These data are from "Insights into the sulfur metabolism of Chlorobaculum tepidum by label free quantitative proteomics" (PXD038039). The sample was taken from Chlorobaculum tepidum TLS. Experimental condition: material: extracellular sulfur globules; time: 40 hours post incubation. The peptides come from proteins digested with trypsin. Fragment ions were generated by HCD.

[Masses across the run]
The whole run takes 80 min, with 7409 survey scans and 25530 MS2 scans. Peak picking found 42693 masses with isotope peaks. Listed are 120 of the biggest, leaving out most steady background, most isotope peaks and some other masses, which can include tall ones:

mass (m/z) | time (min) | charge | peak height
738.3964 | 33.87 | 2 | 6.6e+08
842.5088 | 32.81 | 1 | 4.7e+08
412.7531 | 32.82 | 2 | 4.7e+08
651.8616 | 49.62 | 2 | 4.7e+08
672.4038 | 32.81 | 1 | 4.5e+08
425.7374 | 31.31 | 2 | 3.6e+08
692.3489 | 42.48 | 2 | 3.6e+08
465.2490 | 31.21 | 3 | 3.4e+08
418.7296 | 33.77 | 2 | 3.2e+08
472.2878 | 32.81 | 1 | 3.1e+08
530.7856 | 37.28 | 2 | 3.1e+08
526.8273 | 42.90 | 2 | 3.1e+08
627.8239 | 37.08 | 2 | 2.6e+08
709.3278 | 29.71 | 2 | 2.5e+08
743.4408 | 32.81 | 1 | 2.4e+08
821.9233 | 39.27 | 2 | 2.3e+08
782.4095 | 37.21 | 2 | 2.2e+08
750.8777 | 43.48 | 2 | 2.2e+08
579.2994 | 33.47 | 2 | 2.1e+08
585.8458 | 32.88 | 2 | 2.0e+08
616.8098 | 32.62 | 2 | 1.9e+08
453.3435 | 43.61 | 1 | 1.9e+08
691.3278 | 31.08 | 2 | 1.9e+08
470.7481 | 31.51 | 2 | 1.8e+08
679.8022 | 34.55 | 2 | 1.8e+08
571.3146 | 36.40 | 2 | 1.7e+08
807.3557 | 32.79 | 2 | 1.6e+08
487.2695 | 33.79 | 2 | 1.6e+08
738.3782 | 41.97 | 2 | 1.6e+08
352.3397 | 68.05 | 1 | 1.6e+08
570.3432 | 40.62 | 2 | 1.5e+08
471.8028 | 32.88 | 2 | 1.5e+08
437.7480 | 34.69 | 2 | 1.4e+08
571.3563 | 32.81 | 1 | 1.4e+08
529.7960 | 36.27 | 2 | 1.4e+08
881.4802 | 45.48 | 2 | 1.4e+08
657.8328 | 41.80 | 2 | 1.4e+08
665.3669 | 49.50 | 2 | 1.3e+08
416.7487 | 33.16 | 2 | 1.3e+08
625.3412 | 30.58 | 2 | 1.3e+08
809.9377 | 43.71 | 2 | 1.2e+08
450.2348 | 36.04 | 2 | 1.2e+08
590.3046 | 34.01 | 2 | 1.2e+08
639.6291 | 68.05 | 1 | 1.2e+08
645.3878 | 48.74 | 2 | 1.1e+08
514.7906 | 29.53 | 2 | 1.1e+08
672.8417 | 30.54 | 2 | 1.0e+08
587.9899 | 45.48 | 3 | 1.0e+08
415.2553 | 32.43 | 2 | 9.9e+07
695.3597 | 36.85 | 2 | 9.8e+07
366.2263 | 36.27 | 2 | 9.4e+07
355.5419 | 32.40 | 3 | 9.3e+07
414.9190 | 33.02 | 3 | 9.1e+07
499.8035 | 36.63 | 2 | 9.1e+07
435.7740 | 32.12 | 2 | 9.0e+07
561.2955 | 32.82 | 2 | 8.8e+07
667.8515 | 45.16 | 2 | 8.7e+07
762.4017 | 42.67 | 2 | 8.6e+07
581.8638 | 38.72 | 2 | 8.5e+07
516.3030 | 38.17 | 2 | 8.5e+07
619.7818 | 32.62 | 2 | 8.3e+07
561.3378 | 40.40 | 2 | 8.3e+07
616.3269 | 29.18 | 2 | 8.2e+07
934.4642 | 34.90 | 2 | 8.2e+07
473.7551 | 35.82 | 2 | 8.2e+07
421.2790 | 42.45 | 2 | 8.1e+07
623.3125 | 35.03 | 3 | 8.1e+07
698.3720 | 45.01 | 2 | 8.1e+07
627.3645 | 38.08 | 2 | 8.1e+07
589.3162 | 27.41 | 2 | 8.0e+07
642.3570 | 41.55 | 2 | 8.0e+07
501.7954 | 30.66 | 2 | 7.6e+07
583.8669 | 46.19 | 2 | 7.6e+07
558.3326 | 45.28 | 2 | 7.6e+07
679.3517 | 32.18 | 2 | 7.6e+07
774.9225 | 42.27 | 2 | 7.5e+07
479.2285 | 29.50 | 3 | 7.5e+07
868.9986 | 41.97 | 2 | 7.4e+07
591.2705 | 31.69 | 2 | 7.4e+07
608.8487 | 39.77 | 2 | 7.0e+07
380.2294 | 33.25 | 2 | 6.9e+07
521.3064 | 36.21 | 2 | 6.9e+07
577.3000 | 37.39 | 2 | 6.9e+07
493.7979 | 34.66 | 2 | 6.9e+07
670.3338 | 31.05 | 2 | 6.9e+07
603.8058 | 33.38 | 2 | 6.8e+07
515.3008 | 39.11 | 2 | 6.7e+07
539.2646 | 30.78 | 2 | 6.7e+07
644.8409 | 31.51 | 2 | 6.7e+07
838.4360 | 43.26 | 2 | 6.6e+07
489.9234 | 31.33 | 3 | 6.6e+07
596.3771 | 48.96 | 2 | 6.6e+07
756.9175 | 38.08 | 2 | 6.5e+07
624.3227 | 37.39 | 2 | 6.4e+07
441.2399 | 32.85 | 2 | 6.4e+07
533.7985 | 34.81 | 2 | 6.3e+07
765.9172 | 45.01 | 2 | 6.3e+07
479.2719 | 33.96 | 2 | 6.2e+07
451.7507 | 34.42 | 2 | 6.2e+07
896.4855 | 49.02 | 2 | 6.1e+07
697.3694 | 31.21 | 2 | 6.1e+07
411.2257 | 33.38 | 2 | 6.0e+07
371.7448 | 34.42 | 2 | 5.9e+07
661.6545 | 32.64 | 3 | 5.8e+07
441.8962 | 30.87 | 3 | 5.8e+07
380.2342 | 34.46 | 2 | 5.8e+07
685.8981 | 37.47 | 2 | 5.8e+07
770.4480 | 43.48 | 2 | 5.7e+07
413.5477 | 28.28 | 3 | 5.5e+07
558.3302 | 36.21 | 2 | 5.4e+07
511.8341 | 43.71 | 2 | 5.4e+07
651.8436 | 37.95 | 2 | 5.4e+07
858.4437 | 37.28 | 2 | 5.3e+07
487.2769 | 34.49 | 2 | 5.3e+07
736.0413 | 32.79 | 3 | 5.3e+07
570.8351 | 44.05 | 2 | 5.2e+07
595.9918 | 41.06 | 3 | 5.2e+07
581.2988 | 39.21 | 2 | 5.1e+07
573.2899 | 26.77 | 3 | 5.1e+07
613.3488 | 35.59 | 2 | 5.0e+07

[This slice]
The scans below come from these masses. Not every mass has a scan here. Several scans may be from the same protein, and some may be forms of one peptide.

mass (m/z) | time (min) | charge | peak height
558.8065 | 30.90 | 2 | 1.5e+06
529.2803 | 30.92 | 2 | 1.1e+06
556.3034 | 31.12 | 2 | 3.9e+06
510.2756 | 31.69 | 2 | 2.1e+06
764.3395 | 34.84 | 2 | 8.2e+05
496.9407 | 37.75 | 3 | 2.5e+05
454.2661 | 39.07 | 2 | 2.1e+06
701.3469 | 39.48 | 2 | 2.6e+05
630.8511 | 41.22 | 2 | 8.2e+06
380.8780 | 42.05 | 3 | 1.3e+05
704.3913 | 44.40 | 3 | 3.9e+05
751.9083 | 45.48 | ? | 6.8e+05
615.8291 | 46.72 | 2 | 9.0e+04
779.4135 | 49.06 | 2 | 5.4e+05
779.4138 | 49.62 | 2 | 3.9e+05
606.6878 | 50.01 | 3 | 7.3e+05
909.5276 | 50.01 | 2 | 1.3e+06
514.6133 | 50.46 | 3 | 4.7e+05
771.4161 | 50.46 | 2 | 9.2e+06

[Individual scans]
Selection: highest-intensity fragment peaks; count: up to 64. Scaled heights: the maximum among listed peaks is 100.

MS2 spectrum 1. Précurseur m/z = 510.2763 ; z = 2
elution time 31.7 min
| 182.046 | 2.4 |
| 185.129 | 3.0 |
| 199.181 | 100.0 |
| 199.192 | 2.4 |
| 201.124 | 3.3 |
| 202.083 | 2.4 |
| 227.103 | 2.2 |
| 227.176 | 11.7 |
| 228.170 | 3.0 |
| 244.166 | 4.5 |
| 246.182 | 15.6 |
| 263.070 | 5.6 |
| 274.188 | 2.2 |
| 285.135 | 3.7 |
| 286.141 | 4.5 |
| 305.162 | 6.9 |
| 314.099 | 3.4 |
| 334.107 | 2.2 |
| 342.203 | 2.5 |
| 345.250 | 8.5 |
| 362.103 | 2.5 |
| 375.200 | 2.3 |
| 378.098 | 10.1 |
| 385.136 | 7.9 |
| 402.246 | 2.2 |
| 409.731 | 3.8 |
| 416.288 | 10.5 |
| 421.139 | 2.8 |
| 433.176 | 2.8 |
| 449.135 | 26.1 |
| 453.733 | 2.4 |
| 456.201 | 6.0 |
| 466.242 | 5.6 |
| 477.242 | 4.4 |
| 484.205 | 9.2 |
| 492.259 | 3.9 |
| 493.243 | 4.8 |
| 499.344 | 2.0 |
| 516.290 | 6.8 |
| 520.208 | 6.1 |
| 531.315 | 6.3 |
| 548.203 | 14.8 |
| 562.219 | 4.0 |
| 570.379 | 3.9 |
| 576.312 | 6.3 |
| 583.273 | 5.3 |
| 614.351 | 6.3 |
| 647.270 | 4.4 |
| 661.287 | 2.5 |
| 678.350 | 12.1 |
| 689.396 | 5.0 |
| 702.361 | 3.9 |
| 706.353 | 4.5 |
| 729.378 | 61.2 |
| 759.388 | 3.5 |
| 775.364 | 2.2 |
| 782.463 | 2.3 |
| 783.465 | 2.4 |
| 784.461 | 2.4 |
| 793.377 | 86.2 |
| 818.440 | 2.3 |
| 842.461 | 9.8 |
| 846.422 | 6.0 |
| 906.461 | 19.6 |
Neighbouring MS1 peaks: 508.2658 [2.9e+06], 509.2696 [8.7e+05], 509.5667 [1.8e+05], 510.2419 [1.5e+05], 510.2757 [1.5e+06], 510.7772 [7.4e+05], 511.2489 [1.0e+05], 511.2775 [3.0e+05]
Top hit: LIDM[Oxidation]DAVVK
Match confidence: very high, 99%
Lower-ranked matches: none
Annotation: 199.181 is a2; 793.377 is y7; 729.378 is y7-CH4SO; 449.135 is int. DM[Oxidation]DA; 906.461 is y8; 246.182 is y2; 678.350 is y6; 227.176 is b2; 416.288 is y4; 378.098 is int. DM[Oxidation]D; 842.461 is y8-CH4SO; 345.250 is y3; 614.351 is y6-CH4SO; 531.315 is y5; 263.070 is int. DM[Oxidation]; 286.141 is int. DAV; 228.170 is y2-H2O; 433.176 is int. M[Oxidation]DAV; 342.203 is b3; 453.733 is y8++; 775.364 is y7-H2O; 334.107 is int. M[Oxidation]DA
Probably co-isolated: FHGNPESGWNQVR, 3+, precursor 509.91. Ions: 274.188 is y2; 285.135 is b2; 402.246 is y3; 456.201 is b4; 516.290 is y4; 759.388 is y6; 846.422 is y7

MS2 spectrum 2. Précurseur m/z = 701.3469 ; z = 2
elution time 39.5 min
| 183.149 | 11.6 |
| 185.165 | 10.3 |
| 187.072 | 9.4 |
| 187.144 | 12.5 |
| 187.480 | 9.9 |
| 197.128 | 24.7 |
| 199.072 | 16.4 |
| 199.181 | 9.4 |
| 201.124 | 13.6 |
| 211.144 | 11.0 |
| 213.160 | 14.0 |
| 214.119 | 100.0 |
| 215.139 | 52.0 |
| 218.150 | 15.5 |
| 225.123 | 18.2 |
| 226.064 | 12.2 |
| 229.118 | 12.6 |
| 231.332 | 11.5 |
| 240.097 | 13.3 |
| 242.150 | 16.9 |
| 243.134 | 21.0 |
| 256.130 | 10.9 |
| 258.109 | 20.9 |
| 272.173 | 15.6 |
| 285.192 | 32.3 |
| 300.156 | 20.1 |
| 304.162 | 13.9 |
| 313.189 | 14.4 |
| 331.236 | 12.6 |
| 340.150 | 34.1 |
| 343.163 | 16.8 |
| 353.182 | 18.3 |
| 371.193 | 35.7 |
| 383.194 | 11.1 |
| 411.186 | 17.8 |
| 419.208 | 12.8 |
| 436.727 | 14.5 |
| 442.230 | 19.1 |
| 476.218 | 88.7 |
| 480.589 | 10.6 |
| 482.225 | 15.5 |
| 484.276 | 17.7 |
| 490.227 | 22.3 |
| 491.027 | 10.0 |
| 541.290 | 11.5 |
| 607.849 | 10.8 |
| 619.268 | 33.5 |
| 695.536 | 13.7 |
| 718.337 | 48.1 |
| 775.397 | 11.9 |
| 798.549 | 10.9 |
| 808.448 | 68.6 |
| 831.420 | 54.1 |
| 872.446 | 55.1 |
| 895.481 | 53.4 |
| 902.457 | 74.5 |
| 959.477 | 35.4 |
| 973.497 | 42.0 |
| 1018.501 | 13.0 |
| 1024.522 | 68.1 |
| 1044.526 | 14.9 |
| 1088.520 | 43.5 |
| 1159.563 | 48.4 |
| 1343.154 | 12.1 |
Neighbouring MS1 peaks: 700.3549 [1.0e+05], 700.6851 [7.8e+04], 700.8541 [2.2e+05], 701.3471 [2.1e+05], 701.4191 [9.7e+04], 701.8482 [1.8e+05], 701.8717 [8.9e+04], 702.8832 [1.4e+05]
Top hit: ELDAAALVEGEER
Match confidence: very high, 99%
Lower-ranked matches: none
Annotation: 214.119 is int. AAA; 902.457 is y8; 831.420 is y7; 215.139 is a2; 1159.563 is y11; 718.337 is y6; 973.497 is y9; 371.193 is int. LDAA; 340.150 is b3-H2O; 619.268 is y5; 490.227 is y4; 243.134 is b2; 258.109 is int. DAA; 300.156 is int. LDA; 225.123 is b2-H2O; 411.186 is b4-H2O; 482.225 is b5-H2O; 1044.526 is y10; 304.162 is y2

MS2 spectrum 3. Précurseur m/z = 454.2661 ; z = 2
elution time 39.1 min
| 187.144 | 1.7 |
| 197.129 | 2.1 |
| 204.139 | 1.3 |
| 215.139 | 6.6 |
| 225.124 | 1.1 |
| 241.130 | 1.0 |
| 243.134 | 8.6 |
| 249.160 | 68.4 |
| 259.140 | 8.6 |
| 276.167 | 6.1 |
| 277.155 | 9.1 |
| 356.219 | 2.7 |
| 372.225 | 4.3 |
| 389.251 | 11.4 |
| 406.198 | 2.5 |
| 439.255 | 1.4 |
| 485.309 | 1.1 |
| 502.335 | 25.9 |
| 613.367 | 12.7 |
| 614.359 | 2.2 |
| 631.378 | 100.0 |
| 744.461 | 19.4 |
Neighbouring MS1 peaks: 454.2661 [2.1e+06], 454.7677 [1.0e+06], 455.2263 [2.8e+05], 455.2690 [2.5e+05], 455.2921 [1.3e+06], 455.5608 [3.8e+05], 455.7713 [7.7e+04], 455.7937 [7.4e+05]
Top hit: YIELGKGK
Match confidence: moderate, 70%
Lower-ranked matches: none
Annotation: 631.378 is y6; 249.160 is a2; 502.335 is y5; 744.461 is y7; 613.367 is y6-H2O; 389.251 is y4; 277.155 is b2; 243.134 is int. IE; 215.139 is int. IE-CO; 372.225 is y4-NH3; 356.219 is int. IEL; 406.198 is b3; 225.124 is int. IE-H2O; 485.309 is y5-NH3

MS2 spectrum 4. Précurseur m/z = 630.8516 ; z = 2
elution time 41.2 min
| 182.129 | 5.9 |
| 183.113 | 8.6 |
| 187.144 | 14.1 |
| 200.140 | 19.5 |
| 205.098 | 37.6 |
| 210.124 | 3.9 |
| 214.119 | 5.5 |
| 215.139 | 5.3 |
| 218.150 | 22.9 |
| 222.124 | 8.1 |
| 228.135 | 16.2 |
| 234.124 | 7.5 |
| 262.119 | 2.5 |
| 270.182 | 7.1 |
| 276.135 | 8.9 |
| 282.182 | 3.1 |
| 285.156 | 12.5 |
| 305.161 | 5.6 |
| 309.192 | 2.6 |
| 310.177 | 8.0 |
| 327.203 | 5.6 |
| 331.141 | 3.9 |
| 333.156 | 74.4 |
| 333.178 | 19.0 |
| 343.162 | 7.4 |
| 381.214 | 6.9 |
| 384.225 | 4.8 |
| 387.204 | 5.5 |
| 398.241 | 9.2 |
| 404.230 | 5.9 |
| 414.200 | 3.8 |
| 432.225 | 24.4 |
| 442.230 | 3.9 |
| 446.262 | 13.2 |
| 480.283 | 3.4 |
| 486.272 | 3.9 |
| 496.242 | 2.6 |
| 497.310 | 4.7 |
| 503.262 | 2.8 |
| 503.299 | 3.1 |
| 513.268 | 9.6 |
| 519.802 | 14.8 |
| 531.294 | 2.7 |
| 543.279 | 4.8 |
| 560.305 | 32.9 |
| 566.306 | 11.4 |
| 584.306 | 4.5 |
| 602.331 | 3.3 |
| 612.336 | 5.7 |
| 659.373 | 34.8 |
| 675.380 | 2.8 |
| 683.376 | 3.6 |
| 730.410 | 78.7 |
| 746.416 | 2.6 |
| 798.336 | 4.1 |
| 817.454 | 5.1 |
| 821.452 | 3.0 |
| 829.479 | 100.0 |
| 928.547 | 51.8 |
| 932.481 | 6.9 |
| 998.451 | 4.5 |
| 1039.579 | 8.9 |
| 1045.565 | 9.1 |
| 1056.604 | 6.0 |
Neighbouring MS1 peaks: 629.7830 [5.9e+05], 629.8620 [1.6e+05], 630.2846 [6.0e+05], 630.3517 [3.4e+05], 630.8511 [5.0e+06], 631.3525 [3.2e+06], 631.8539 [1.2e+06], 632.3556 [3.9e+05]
Top hit: GFQVVAVNLDAK
Match confidence: very high, 99%
Lower-ranked matches: none
Annotation: 829.479 is y8; 730.410 is y7; 333.156 is b3; 928.547 is y9; 205.098 is b2; 659.373 is y6; 560.305 is y5; 432.225 is b4; 218.150 is y2; 200.140 is y2-H2O; 333.178 is y3; 228.135 is int. QV; 519.802 is y10-H2O++; 446.262 is y4; 285.156 is int. AVN; 398.241 is int. QVVA; 276.135 is int. FQ; 1039.579 is y10-NH3; 343.162 is int. NLD; 270.182 is int. VVA; 1056.604 is y10; 404.230 is a4; 327.203 is int. QVV; 305.161 is a3; 214.119 is int. VN; 384.225 is int. VAVN; 543.279 is y5-NH3; 442.230 is int. VNLD; 414.200 is int. NLDA; 602.331 is b6; 503.299 is a5; 531.294 is b5
Probably co-isolated: TILDAANSVISR, 2+, precursor 630.35. Ions: 215.139 is b2; 675.380 is y6; 746.416 is y7; 817.454 is y8; 932.481 is y9; 1045.565 is y10

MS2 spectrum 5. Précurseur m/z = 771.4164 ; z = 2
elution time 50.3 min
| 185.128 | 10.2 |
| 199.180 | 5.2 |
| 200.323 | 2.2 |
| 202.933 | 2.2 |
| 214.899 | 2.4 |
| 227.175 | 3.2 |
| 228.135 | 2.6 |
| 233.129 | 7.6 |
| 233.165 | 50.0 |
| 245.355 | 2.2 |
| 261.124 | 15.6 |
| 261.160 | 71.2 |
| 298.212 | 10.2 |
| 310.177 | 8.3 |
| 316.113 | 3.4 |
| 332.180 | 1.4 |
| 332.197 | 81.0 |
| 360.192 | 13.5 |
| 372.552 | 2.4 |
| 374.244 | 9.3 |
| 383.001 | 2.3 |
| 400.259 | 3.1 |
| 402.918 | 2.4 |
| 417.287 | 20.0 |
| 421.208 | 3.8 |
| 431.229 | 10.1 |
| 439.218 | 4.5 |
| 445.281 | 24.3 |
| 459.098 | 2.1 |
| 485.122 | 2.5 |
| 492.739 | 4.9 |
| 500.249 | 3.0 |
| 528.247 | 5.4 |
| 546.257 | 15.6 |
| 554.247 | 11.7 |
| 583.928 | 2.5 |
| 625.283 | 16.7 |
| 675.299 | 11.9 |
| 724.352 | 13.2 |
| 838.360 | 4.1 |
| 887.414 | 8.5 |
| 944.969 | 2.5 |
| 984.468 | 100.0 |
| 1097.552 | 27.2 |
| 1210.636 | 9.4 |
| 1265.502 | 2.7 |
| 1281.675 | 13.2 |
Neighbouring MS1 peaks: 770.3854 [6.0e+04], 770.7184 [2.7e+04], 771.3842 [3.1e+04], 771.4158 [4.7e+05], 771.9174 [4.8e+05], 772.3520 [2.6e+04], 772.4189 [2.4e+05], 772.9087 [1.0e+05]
Top hit: FLAIIPYVADEYK
Match confidence: very high, 99%
Lower-ranked matches: none
Annotation: 984.468 is y8; 332.197 is b3; 261.160 is b2; 233.165 is a2; 1097.552 is y9; 445.281 is b4; 417.287 is a4; 625.283 is y5; 546.257 is int. PYVAD; 261.124 is int. PY; 360.192 is int. PYV; 724.352 is y6; 1281.675 is y11; 675.299 is int. PYVADE; 554.247 is y4; 185.128 is int. LA; 298.212 is int. LAI; 431.229 is int. PYVA; 1210.636 is y10; 887.414 is y7; 310.177 is y2; 233.129 is int. PY-CO; 199.180 is int. II-CO; 492.739 is y8++; 439.218 is y3; 421.208 is y3-H2O; 316.113 is int. ADE; 227.175 is int. II

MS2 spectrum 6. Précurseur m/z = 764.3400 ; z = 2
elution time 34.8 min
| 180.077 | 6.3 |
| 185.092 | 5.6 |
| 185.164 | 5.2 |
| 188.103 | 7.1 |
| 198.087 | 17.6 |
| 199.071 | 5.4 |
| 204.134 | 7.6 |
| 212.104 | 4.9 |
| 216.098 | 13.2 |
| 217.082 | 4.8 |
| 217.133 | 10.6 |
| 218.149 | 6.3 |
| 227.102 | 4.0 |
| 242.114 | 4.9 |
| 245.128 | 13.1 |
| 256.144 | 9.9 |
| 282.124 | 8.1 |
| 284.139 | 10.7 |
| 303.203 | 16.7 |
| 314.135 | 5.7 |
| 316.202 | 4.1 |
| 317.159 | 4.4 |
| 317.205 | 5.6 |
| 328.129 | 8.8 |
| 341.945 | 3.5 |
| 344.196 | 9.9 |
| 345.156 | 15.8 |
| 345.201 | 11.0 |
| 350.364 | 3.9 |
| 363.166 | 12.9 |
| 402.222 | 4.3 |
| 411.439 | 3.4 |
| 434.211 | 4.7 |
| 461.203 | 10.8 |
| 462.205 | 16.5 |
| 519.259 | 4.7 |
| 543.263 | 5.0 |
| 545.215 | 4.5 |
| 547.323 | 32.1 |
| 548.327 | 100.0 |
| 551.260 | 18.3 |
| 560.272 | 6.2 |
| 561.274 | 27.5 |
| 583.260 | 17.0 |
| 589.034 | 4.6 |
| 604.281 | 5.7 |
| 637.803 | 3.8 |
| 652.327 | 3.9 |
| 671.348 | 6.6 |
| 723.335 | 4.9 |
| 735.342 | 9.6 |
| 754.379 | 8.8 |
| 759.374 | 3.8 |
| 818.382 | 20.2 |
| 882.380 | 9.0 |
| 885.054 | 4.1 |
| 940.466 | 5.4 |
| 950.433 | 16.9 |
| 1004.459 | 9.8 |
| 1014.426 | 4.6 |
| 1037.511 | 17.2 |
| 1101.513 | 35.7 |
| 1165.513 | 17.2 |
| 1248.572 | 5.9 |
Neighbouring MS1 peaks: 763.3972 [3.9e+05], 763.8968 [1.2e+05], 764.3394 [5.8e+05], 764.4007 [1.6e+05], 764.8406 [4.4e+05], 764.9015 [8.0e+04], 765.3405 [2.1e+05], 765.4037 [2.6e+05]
Top hit: QSFPWM[Oxidation]NQM[Oxidation]QAK
Match confidence: high, 90%
Lower-ranked matches: none
Annotation: 1101.513 is y9-CH4SO; 818.382 is y7-CH4SO; 551.260 is y9-CH4SO++; 198.087 is b2-H2O; 1165.513 is y9; 583.260 is y9++; 345.156 is b3-H2O; 216.098 is b2; 363.166 is b3; 1004.459 is y8-CH4SO; 735.342 is y6; 882.380 is y7; 188.103 is a2; 671.348 is y6-CH4SO; 218.149 is y2; 604.281 is y5-NH3; 199.071 is b2-NH3

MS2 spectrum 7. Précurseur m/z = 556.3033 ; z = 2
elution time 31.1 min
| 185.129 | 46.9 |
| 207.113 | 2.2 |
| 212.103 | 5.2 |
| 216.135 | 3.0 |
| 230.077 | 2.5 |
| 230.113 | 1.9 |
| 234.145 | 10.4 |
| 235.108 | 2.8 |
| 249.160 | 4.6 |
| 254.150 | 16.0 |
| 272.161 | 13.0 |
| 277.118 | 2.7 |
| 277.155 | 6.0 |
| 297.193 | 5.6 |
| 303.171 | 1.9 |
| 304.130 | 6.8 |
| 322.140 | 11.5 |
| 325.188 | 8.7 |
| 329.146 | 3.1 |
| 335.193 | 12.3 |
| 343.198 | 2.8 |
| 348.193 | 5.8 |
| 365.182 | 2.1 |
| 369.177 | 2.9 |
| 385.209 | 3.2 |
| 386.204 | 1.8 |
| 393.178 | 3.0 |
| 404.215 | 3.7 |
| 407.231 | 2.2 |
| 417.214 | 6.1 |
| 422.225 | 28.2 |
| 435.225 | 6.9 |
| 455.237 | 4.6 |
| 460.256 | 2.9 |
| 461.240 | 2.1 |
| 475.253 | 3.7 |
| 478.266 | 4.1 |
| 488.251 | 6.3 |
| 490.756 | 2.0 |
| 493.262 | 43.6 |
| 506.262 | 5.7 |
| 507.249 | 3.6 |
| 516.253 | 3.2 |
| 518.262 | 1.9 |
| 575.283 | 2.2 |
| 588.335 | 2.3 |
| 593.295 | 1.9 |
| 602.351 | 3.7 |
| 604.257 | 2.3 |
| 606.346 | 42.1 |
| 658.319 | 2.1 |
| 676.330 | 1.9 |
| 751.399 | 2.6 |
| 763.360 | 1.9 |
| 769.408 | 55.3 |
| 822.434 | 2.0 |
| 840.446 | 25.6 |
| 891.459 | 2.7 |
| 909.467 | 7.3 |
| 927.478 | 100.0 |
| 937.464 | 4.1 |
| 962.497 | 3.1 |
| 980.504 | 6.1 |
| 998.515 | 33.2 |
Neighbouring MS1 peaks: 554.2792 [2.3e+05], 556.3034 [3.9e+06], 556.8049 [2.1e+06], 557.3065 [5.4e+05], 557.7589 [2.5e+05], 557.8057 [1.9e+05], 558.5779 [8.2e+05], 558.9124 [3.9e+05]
Top hit: LASAYLASTSK
Match confidence: very high, 99%
Lower-ranked matches: none
Annotation: 927.478 is y9; 769.408 is y7; 185.129 is b2; 493.262 is y5; 606.346 is y6; 998.515 is y10; 422.225 is y4; 840.446 is y8; 254.150 is b3-H2O; 272.161 is b3; 335.193 is y3; 322.140 is int. SAY; 234.145 is y2; 325.188 is b4-H2O; 909.467 is y9-H2O; 435.225 is int. SAYL; 304.130 is int. SAY-H2O; 488.251 is b5-H2O; 980.504 is y10-H2O; 277.155 is int. YL; 348.193 is int. AYL; 506.262 is b5; 212.103 is int. ASA-H2O; 249.160 is int. YL-CO; 455.237 is y9-H2O++; 478.266 is a5; 475.253 is y5-H2O; 404.215 is y4-H2O; 385.209 is y7++; 393.178 is int. ASAY; 216.135 is y2-H2O; 343.198 is b4; 235.108 is int. AY; 751.399 is y7-H2O; 588.335 is y6-H2O; 207.113 is int. AY-CO; 490.756 is y10-H2O++; 822.434 is y8-H2O; 230.113 is int. ASA

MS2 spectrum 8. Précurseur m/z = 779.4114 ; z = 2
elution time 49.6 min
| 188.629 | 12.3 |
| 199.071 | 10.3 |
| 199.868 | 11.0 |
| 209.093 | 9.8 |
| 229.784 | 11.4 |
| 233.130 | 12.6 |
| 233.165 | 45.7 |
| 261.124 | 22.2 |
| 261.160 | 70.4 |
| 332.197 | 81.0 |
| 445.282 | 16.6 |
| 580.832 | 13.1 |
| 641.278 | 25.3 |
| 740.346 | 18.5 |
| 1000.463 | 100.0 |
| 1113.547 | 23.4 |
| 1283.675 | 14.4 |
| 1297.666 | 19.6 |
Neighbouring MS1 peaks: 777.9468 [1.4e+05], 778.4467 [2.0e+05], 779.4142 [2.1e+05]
Top hit: unidentified

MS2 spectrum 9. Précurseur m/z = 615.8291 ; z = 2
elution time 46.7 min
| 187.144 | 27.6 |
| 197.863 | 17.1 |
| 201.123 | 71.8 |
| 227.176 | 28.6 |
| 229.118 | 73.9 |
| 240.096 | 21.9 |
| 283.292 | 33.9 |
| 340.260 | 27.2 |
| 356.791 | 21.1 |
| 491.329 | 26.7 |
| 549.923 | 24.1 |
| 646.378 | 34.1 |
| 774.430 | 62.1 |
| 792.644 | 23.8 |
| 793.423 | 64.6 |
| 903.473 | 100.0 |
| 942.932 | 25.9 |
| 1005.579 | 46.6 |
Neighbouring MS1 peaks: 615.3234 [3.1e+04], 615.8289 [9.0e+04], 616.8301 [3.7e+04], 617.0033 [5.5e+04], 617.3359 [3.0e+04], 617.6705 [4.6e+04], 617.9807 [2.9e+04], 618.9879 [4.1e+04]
Top hit: DLVEQAVAMVR
Match confidence: high, 90%
Lower-ranked matches: none
Annotation: 903.473 is y8; 229.118 is b2; 201.123 is a2; 774.430 is y7; 646.378 is y6

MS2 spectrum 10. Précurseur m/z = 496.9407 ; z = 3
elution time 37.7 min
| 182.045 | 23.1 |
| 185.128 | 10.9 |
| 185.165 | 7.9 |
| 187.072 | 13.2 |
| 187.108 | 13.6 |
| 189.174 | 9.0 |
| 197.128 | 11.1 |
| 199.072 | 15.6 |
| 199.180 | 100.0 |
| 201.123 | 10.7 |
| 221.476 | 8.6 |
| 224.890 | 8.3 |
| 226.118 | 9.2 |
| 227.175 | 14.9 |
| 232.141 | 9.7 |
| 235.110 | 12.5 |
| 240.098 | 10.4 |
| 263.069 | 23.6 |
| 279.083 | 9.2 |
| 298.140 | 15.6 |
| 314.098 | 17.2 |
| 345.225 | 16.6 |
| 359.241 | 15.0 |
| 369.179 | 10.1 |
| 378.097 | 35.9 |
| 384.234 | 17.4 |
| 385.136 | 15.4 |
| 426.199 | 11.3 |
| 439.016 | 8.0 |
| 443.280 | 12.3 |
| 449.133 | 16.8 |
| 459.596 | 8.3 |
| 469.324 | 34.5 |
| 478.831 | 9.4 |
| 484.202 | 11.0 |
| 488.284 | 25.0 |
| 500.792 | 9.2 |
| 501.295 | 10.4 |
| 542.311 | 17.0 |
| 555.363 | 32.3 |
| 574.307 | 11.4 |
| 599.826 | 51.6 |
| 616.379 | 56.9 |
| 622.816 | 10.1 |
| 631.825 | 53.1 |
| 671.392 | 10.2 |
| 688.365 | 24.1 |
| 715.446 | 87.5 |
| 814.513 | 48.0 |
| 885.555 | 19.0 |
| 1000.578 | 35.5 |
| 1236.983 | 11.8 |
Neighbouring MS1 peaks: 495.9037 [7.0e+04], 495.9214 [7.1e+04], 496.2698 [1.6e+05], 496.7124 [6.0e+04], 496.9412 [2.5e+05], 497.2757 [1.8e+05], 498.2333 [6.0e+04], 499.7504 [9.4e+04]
Against scan 1, this peptide measures about 469.26 Da heavier. Shared peaks include scan 1's b2. Moved by the same mass, divided by the ion's charge: that scan's y2 to 715.446 (y6 here), y3 to 814.513 (y7 here), y4 to 885.555 (y8 here), y5 to 1000.578 (y9 here), y8++ to 688.365 (y12++ here).
Top hit: LIDM[Oxidation]DAVVKEALR
Match confidence: very high, 99%
Lower-ranked matches: none
Annotation: 199.180 is a2; 715.446 is y6; 616.379 is y5; 631.825 is y11++; 599.826 is y11-CH4SO++; 814.513 is y7; 378.097 is int. DM[Oxidation]D; 1000.578 is y9; 488.284 is y4; 688.365 is y12++; 263.069 is int. DM[Oxidation]; 885.555 is y8; 542.311 is y10-CH4SO++; 449.133 is int. DM[Oxidation]DA; 359.241 is y3; 227.175 is b2; 187.072 is int. DA; 443.280 is y8++; 574.307 is y10++; 185.128 is int. AL; 501.295 is y9++ isotope; 622.816 is y11-H2O++; 500.792 is y9++

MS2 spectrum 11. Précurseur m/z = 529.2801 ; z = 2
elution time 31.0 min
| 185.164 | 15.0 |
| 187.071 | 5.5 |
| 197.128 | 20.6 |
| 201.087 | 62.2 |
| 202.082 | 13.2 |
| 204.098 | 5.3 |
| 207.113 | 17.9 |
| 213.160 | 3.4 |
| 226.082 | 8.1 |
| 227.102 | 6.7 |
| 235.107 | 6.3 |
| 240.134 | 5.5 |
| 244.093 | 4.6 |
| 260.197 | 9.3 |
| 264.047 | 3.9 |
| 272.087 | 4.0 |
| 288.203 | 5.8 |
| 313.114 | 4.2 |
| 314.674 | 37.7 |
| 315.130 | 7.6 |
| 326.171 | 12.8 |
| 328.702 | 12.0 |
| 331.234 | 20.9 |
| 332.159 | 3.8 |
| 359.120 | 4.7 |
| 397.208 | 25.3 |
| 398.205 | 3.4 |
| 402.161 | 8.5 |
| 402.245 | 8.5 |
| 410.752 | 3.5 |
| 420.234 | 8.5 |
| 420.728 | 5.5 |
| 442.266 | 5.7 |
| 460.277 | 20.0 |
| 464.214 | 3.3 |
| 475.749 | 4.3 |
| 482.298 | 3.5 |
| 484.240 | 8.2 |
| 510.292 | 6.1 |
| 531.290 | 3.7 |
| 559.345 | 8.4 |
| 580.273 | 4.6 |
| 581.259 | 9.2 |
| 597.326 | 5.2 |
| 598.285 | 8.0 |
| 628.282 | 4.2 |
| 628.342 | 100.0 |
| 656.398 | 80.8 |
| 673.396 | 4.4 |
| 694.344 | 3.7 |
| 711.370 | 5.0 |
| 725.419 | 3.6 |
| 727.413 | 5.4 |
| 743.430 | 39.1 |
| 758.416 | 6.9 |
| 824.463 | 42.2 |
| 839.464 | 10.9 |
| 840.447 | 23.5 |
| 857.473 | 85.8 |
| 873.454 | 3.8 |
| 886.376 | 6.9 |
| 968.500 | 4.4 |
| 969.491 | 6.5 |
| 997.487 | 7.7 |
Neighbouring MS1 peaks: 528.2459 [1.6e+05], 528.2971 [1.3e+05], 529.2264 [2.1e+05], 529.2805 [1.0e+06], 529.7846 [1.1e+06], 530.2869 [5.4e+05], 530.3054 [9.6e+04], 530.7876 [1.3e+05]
Top hit: AENSPVEALK
Match confidence: very high, 99%
Lower-ranked matches: none
Annotation: 857.473 is y8; 656.398 is y6; 201.087 is b2; 743.430 is y7; 397.208 is int. PVEA; 840.447 is y8-NH3; 331.234 is y3; 197.128 is int. PV; 460.277 is y4; 202.082 is int. NS; 326.171 is int. PVE; 328.702 is y6++; 839.464 is y8-H2O; 260.197 is y2; 581.259 is b6-NH3; 402.161 is b4; 420.234 is y8-H2O++; 559.345 is y5; 226.082 is int. EN-H2O; 598.285 is b6; 315.130 is b3; 969.491 is y9-NH3; 510.292 is int. PVEAL; 442.266 is y4-H2O; 420.728 is y8-NH3++; 244.093 is int. EN; 580.273 is b6-H2O; 968.500 is y9-H2O; 725.419 is y7-H2O; 398.205 is int. NSPV
Probably co-isolated: YAPVPEGVAR, 2+, precursor 529.79. Ions: 235.107 is b2; 332.159 is b3; 402.245 is y4; 531.290 is y5; 628.342 is y6; 727.413 is y7; 824.463 is y8

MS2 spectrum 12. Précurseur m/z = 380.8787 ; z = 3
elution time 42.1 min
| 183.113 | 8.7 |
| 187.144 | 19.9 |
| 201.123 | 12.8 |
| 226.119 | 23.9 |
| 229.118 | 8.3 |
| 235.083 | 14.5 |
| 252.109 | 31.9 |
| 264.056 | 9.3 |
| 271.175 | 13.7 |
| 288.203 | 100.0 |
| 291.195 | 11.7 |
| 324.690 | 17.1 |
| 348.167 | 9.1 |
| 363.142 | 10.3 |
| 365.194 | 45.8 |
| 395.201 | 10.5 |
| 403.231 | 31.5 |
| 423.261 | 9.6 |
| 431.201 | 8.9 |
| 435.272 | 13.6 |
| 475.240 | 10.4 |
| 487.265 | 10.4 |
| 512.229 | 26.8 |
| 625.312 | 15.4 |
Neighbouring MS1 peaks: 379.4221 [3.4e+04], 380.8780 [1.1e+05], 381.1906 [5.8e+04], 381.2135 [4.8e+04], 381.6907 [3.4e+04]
Top hit: NHLM[Oxidation]LLDLR
Match confidence: very high, 99%
Lower-ranked matches: none
Annotation: 288.203 is y2; 365.194 is b3; 252.109 is b2; 403.231 is y3; 512.229 is b4; 625.312 is b5; 235.083 is b2-NH3; 271.175 is y2-NH3; 201.123 is int. LD-CO; 475.240 is b8-NH3++; 348.167 is b3-NH3; 229.118 is int. LD

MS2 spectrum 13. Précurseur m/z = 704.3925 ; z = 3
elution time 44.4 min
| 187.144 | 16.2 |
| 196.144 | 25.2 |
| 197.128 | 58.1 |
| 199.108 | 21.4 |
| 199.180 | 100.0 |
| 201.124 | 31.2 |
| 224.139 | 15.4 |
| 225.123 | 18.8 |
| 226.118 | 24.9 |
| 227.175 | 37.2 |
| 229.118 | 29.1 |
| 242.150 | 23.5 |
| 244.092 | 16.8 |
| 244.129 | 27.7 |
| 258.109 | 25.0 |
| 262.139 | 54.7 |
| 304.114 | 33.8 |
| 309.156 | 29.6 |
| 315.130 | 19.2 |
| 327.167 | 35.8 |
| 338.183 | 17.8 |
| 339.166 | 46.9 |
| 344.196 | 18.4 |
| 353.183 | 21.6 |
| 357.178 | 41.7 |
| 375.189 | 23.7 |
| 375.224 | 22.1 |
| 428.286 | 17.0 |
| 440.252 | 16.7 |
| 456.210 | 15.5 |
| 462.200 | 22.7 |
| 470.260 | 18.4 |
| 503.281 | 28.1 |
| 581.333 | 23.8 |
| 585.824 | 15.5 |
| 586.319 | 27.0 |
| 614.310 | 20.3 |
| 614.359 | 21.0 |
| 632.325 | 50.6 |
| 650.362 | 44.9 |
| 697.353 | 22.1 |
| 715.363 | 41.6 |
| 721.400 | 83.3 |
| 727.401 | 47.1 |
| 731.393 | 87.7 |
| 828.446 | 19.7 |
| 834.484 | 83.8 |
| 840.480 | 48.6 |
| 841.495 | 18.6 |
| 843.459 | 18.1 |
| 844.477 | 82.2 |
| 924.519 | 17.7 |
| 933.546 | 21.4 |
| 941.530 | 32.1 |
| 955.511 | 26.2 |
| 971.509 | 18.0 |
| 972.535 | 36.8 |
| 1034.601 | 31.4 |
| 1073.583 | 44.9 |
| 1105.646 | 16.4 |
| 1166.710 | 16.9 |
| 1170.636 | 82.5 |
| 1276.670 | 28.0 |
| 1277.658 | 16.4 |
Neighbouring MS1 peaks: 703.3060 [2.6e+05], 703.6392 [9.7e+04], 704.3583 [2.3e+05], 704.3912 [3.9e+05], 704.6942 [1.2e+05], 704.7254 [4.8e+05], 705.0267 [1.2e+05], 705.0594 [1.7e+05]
Top hit: LIDKEQLTPTQIVEQLDK
Match confidence: very high, 99%
Lower-ranked matches: none
Annotation: 199.180 is a2; 731.393 is y6; 1170.636 is y10; 844.477 is y7; 262.139 is y2; 632.325 is y5; 840.480 is b7; 727.401 is b6; 339.166 is int. VEQ-H2O; 1073.583 is y9; 357.178 is int. VEQ; 227.175 is b2; 972.535 is y8; 327.167 is int. PTQ; 941.530 is b8; 201.124 is int. ID-CO; 309.156 is int. PTQ-H2O; 229.118 is int. ID; 503.281 is y4; 244.129 is y2-H2O; 955.511 is y8-NH3; 258.109 is int. EQ; 581.333 is b5-H2O; 242.150 is int. QL; 375.224 is y3; 199.108 is int. TP; 614.310 is y5-H2O; 470.260 is int. QIVE; 440.252 is int. QLTP; 585.824 is y10++
Probably co-isolated: TSDVAGDGTTTATVLAQAIYR, 3+, precursor 704.36. Ions: 304.114 is b3; 338.183 is y2; 650.362 is y5; 721.400 is y6; 834.484 is y7; 933.546 is y8; 1034.601 is y9

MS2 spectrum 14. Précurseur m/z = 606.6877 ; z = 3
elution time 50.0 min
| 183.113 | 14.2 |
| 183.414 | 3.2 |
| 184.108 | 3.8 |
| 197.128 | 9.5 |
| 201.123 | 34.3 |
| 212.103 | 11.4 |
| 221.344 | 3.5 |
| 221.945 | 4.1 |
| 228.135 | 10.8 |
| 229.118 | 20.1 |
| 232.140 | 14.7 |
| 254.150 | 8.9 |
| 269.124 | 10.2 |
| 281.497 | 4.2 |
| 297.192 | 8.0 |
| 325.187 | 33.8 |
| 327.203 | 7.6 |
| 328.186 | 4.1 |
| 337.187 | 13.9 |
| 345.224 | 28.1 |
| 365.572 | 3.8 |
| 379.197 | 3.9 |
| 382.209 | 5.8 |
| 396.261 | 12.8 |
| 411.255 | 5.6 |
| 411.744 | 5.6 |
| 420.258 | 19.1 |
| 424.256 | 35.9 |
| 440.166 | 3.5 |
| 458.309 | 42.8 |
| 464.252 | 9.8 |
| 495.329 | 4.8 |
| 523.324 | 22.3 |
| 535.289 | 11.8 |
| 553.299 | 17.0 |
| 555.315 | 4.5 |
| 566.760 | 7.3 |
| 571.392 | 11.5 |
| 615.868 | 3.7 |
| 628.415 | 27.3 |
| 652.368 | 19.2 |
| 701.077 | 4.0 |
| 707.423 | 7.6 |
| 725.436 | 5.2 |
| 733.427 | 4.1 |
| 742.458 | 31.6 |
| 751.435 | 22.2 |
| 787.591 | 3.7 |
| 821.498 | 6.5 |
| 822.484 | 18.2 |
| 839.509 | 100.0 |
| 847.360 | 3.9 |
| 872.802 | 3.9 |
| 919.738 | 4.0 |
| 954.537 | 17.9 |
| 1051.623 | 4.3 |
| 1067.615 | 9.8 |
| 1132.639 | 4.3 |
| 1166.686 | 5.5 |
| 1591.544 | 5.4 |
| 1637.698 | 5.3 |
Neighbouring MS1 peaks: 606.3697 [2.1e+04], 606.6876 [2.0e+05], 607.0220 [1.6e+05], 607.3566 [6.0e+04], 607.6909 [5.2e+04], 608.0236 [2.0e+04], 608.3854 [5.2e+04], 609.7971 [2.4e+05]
Top hit: EVPVGAVVLDPNGLIIGR
Match confidence: very high, 99%
Lower-ranked matches: none
Annotation: 839.509 is y8; 458.309 is y4; 424.256 is int. PVGAV; 201.123 is a2; 325.187 is int. PVGA; 742.458 is y7; 345.224 is y3; 628.415 is y6; 523.324 is int. PVGAVV; 751.435 is b8; 229.118 is b2; 652.368 is b7; 420.258 is y8++; 822.484 is y8-NH3; 954.537 is y9; 553.299 is b6; 232.140 is y2; 535.289 is b6-H2O; 571.392 is y5; 212.103 is int. PN; 228.135 is int. VGA; 269.124 is int. PNG; 464.252 is b5-H2O; 1067.615 is y10; 197.128 is int. VP; 254.150 is int. PVG; 327.203 is int. VGAV; 382.209 is int. PNGL; 411.744 is y8-NH3++; 1166.686 is y11; 725.436 is y7-NH3; 328.186 is int. VLD; 733.427 is b8-H2O; 184.108 is int. PN-CO

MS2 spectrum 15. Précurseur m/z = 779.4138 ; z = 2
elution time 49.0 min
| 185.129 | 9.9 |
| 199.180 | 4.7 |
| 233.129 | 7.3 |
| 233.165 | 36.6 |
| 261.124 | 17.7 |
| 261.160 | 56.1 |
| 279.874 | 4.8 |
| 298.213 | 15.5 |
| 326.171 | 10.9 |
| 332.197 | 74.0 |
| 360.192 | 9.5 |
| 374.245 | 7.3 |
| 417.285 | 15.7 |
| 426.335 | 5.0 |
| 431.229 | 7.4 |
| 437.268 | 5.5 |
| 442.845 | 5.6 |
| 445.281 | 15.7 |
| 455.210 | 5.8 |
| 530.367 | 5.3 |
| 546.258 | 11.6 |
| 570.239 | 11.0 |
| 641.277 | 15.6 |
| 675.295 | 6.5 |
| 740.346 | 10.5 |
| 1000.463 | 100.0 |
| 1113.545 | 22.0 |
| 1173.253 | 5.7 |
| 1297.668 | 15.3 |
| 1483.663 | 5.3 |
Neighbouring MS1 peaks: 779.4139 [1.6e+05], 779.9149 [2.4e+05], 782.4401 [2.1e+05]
Top hit: unassigned

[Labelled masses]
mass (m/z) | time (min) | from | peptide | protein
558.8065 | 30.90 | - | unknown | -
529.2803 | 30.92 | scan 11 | AENSPVEALK | histidine kinase (Q8KAU2)
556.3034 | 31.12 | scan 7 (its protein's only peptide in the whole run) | LASAYLASTSK | HD domain-containing protein (Q8KCL5) (rests on one peptide)
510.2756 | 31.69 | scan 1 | LIDM[Oxidation]DAVVK | hslU
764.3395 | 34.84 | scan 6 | QSFPWM[Oxidation]NQM[Oxidation]QAK | Thiol:disulfide interchange protein DsbE, putative (Q8KDH8)
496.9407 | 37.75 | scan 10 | LIDM[Oxidation]DAVVKEALR | hslU
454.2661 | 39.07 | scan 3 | YIELGKGK (uncertain) | -
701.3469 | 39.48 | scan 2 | ELDAAALVEGEER | recN
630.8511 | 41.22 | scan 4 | GFQVVAVNLDAK | Thiol:disulfide interchange protein DsbE, putative (Q8KDH8)
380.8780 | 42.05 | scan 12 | NHLM[Oxidation]LLDLR | glyA
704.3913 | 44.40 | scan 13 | LIDKEQLTPTQIVEQLDK | hslU
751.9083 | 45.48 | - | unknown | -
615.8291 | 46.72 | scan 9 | DLVEQAVAMVR | hslU
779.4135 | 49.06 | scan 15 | unknown | -
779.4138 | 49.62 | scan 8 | unknown | -
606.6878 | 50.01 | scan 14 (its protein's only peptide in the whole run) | EVPVGAVVLDPNGLIIGR | tadA (rests on one peptide)
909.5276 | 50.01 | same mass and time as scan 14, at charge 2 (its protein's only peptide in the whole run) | EVPVGAVVLDPNGLIIGR | tadA (rests on one peptide)
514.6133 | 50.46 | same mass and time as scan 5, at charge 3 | FLAIIPYVADEYK | rpsR
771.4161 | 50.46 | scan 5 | FLAIIPYVADEYK | rpsR

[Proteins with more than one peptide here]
- Scans 1, 9, 10 and 13: 4 peptides of ATP-dependent protease ATPase subunit HslU (hslU, Q8KD63). These scans cover residues 14-31, 118-128 and 273-285 of its 491 residues.
- Scans 4 and 6: 2 peptides of Thiol:disulfide interchange protein DsbE, putative (CT1072, Q8KDH8). These scans cover residues 71-82 and 87-98 of its 170 residues.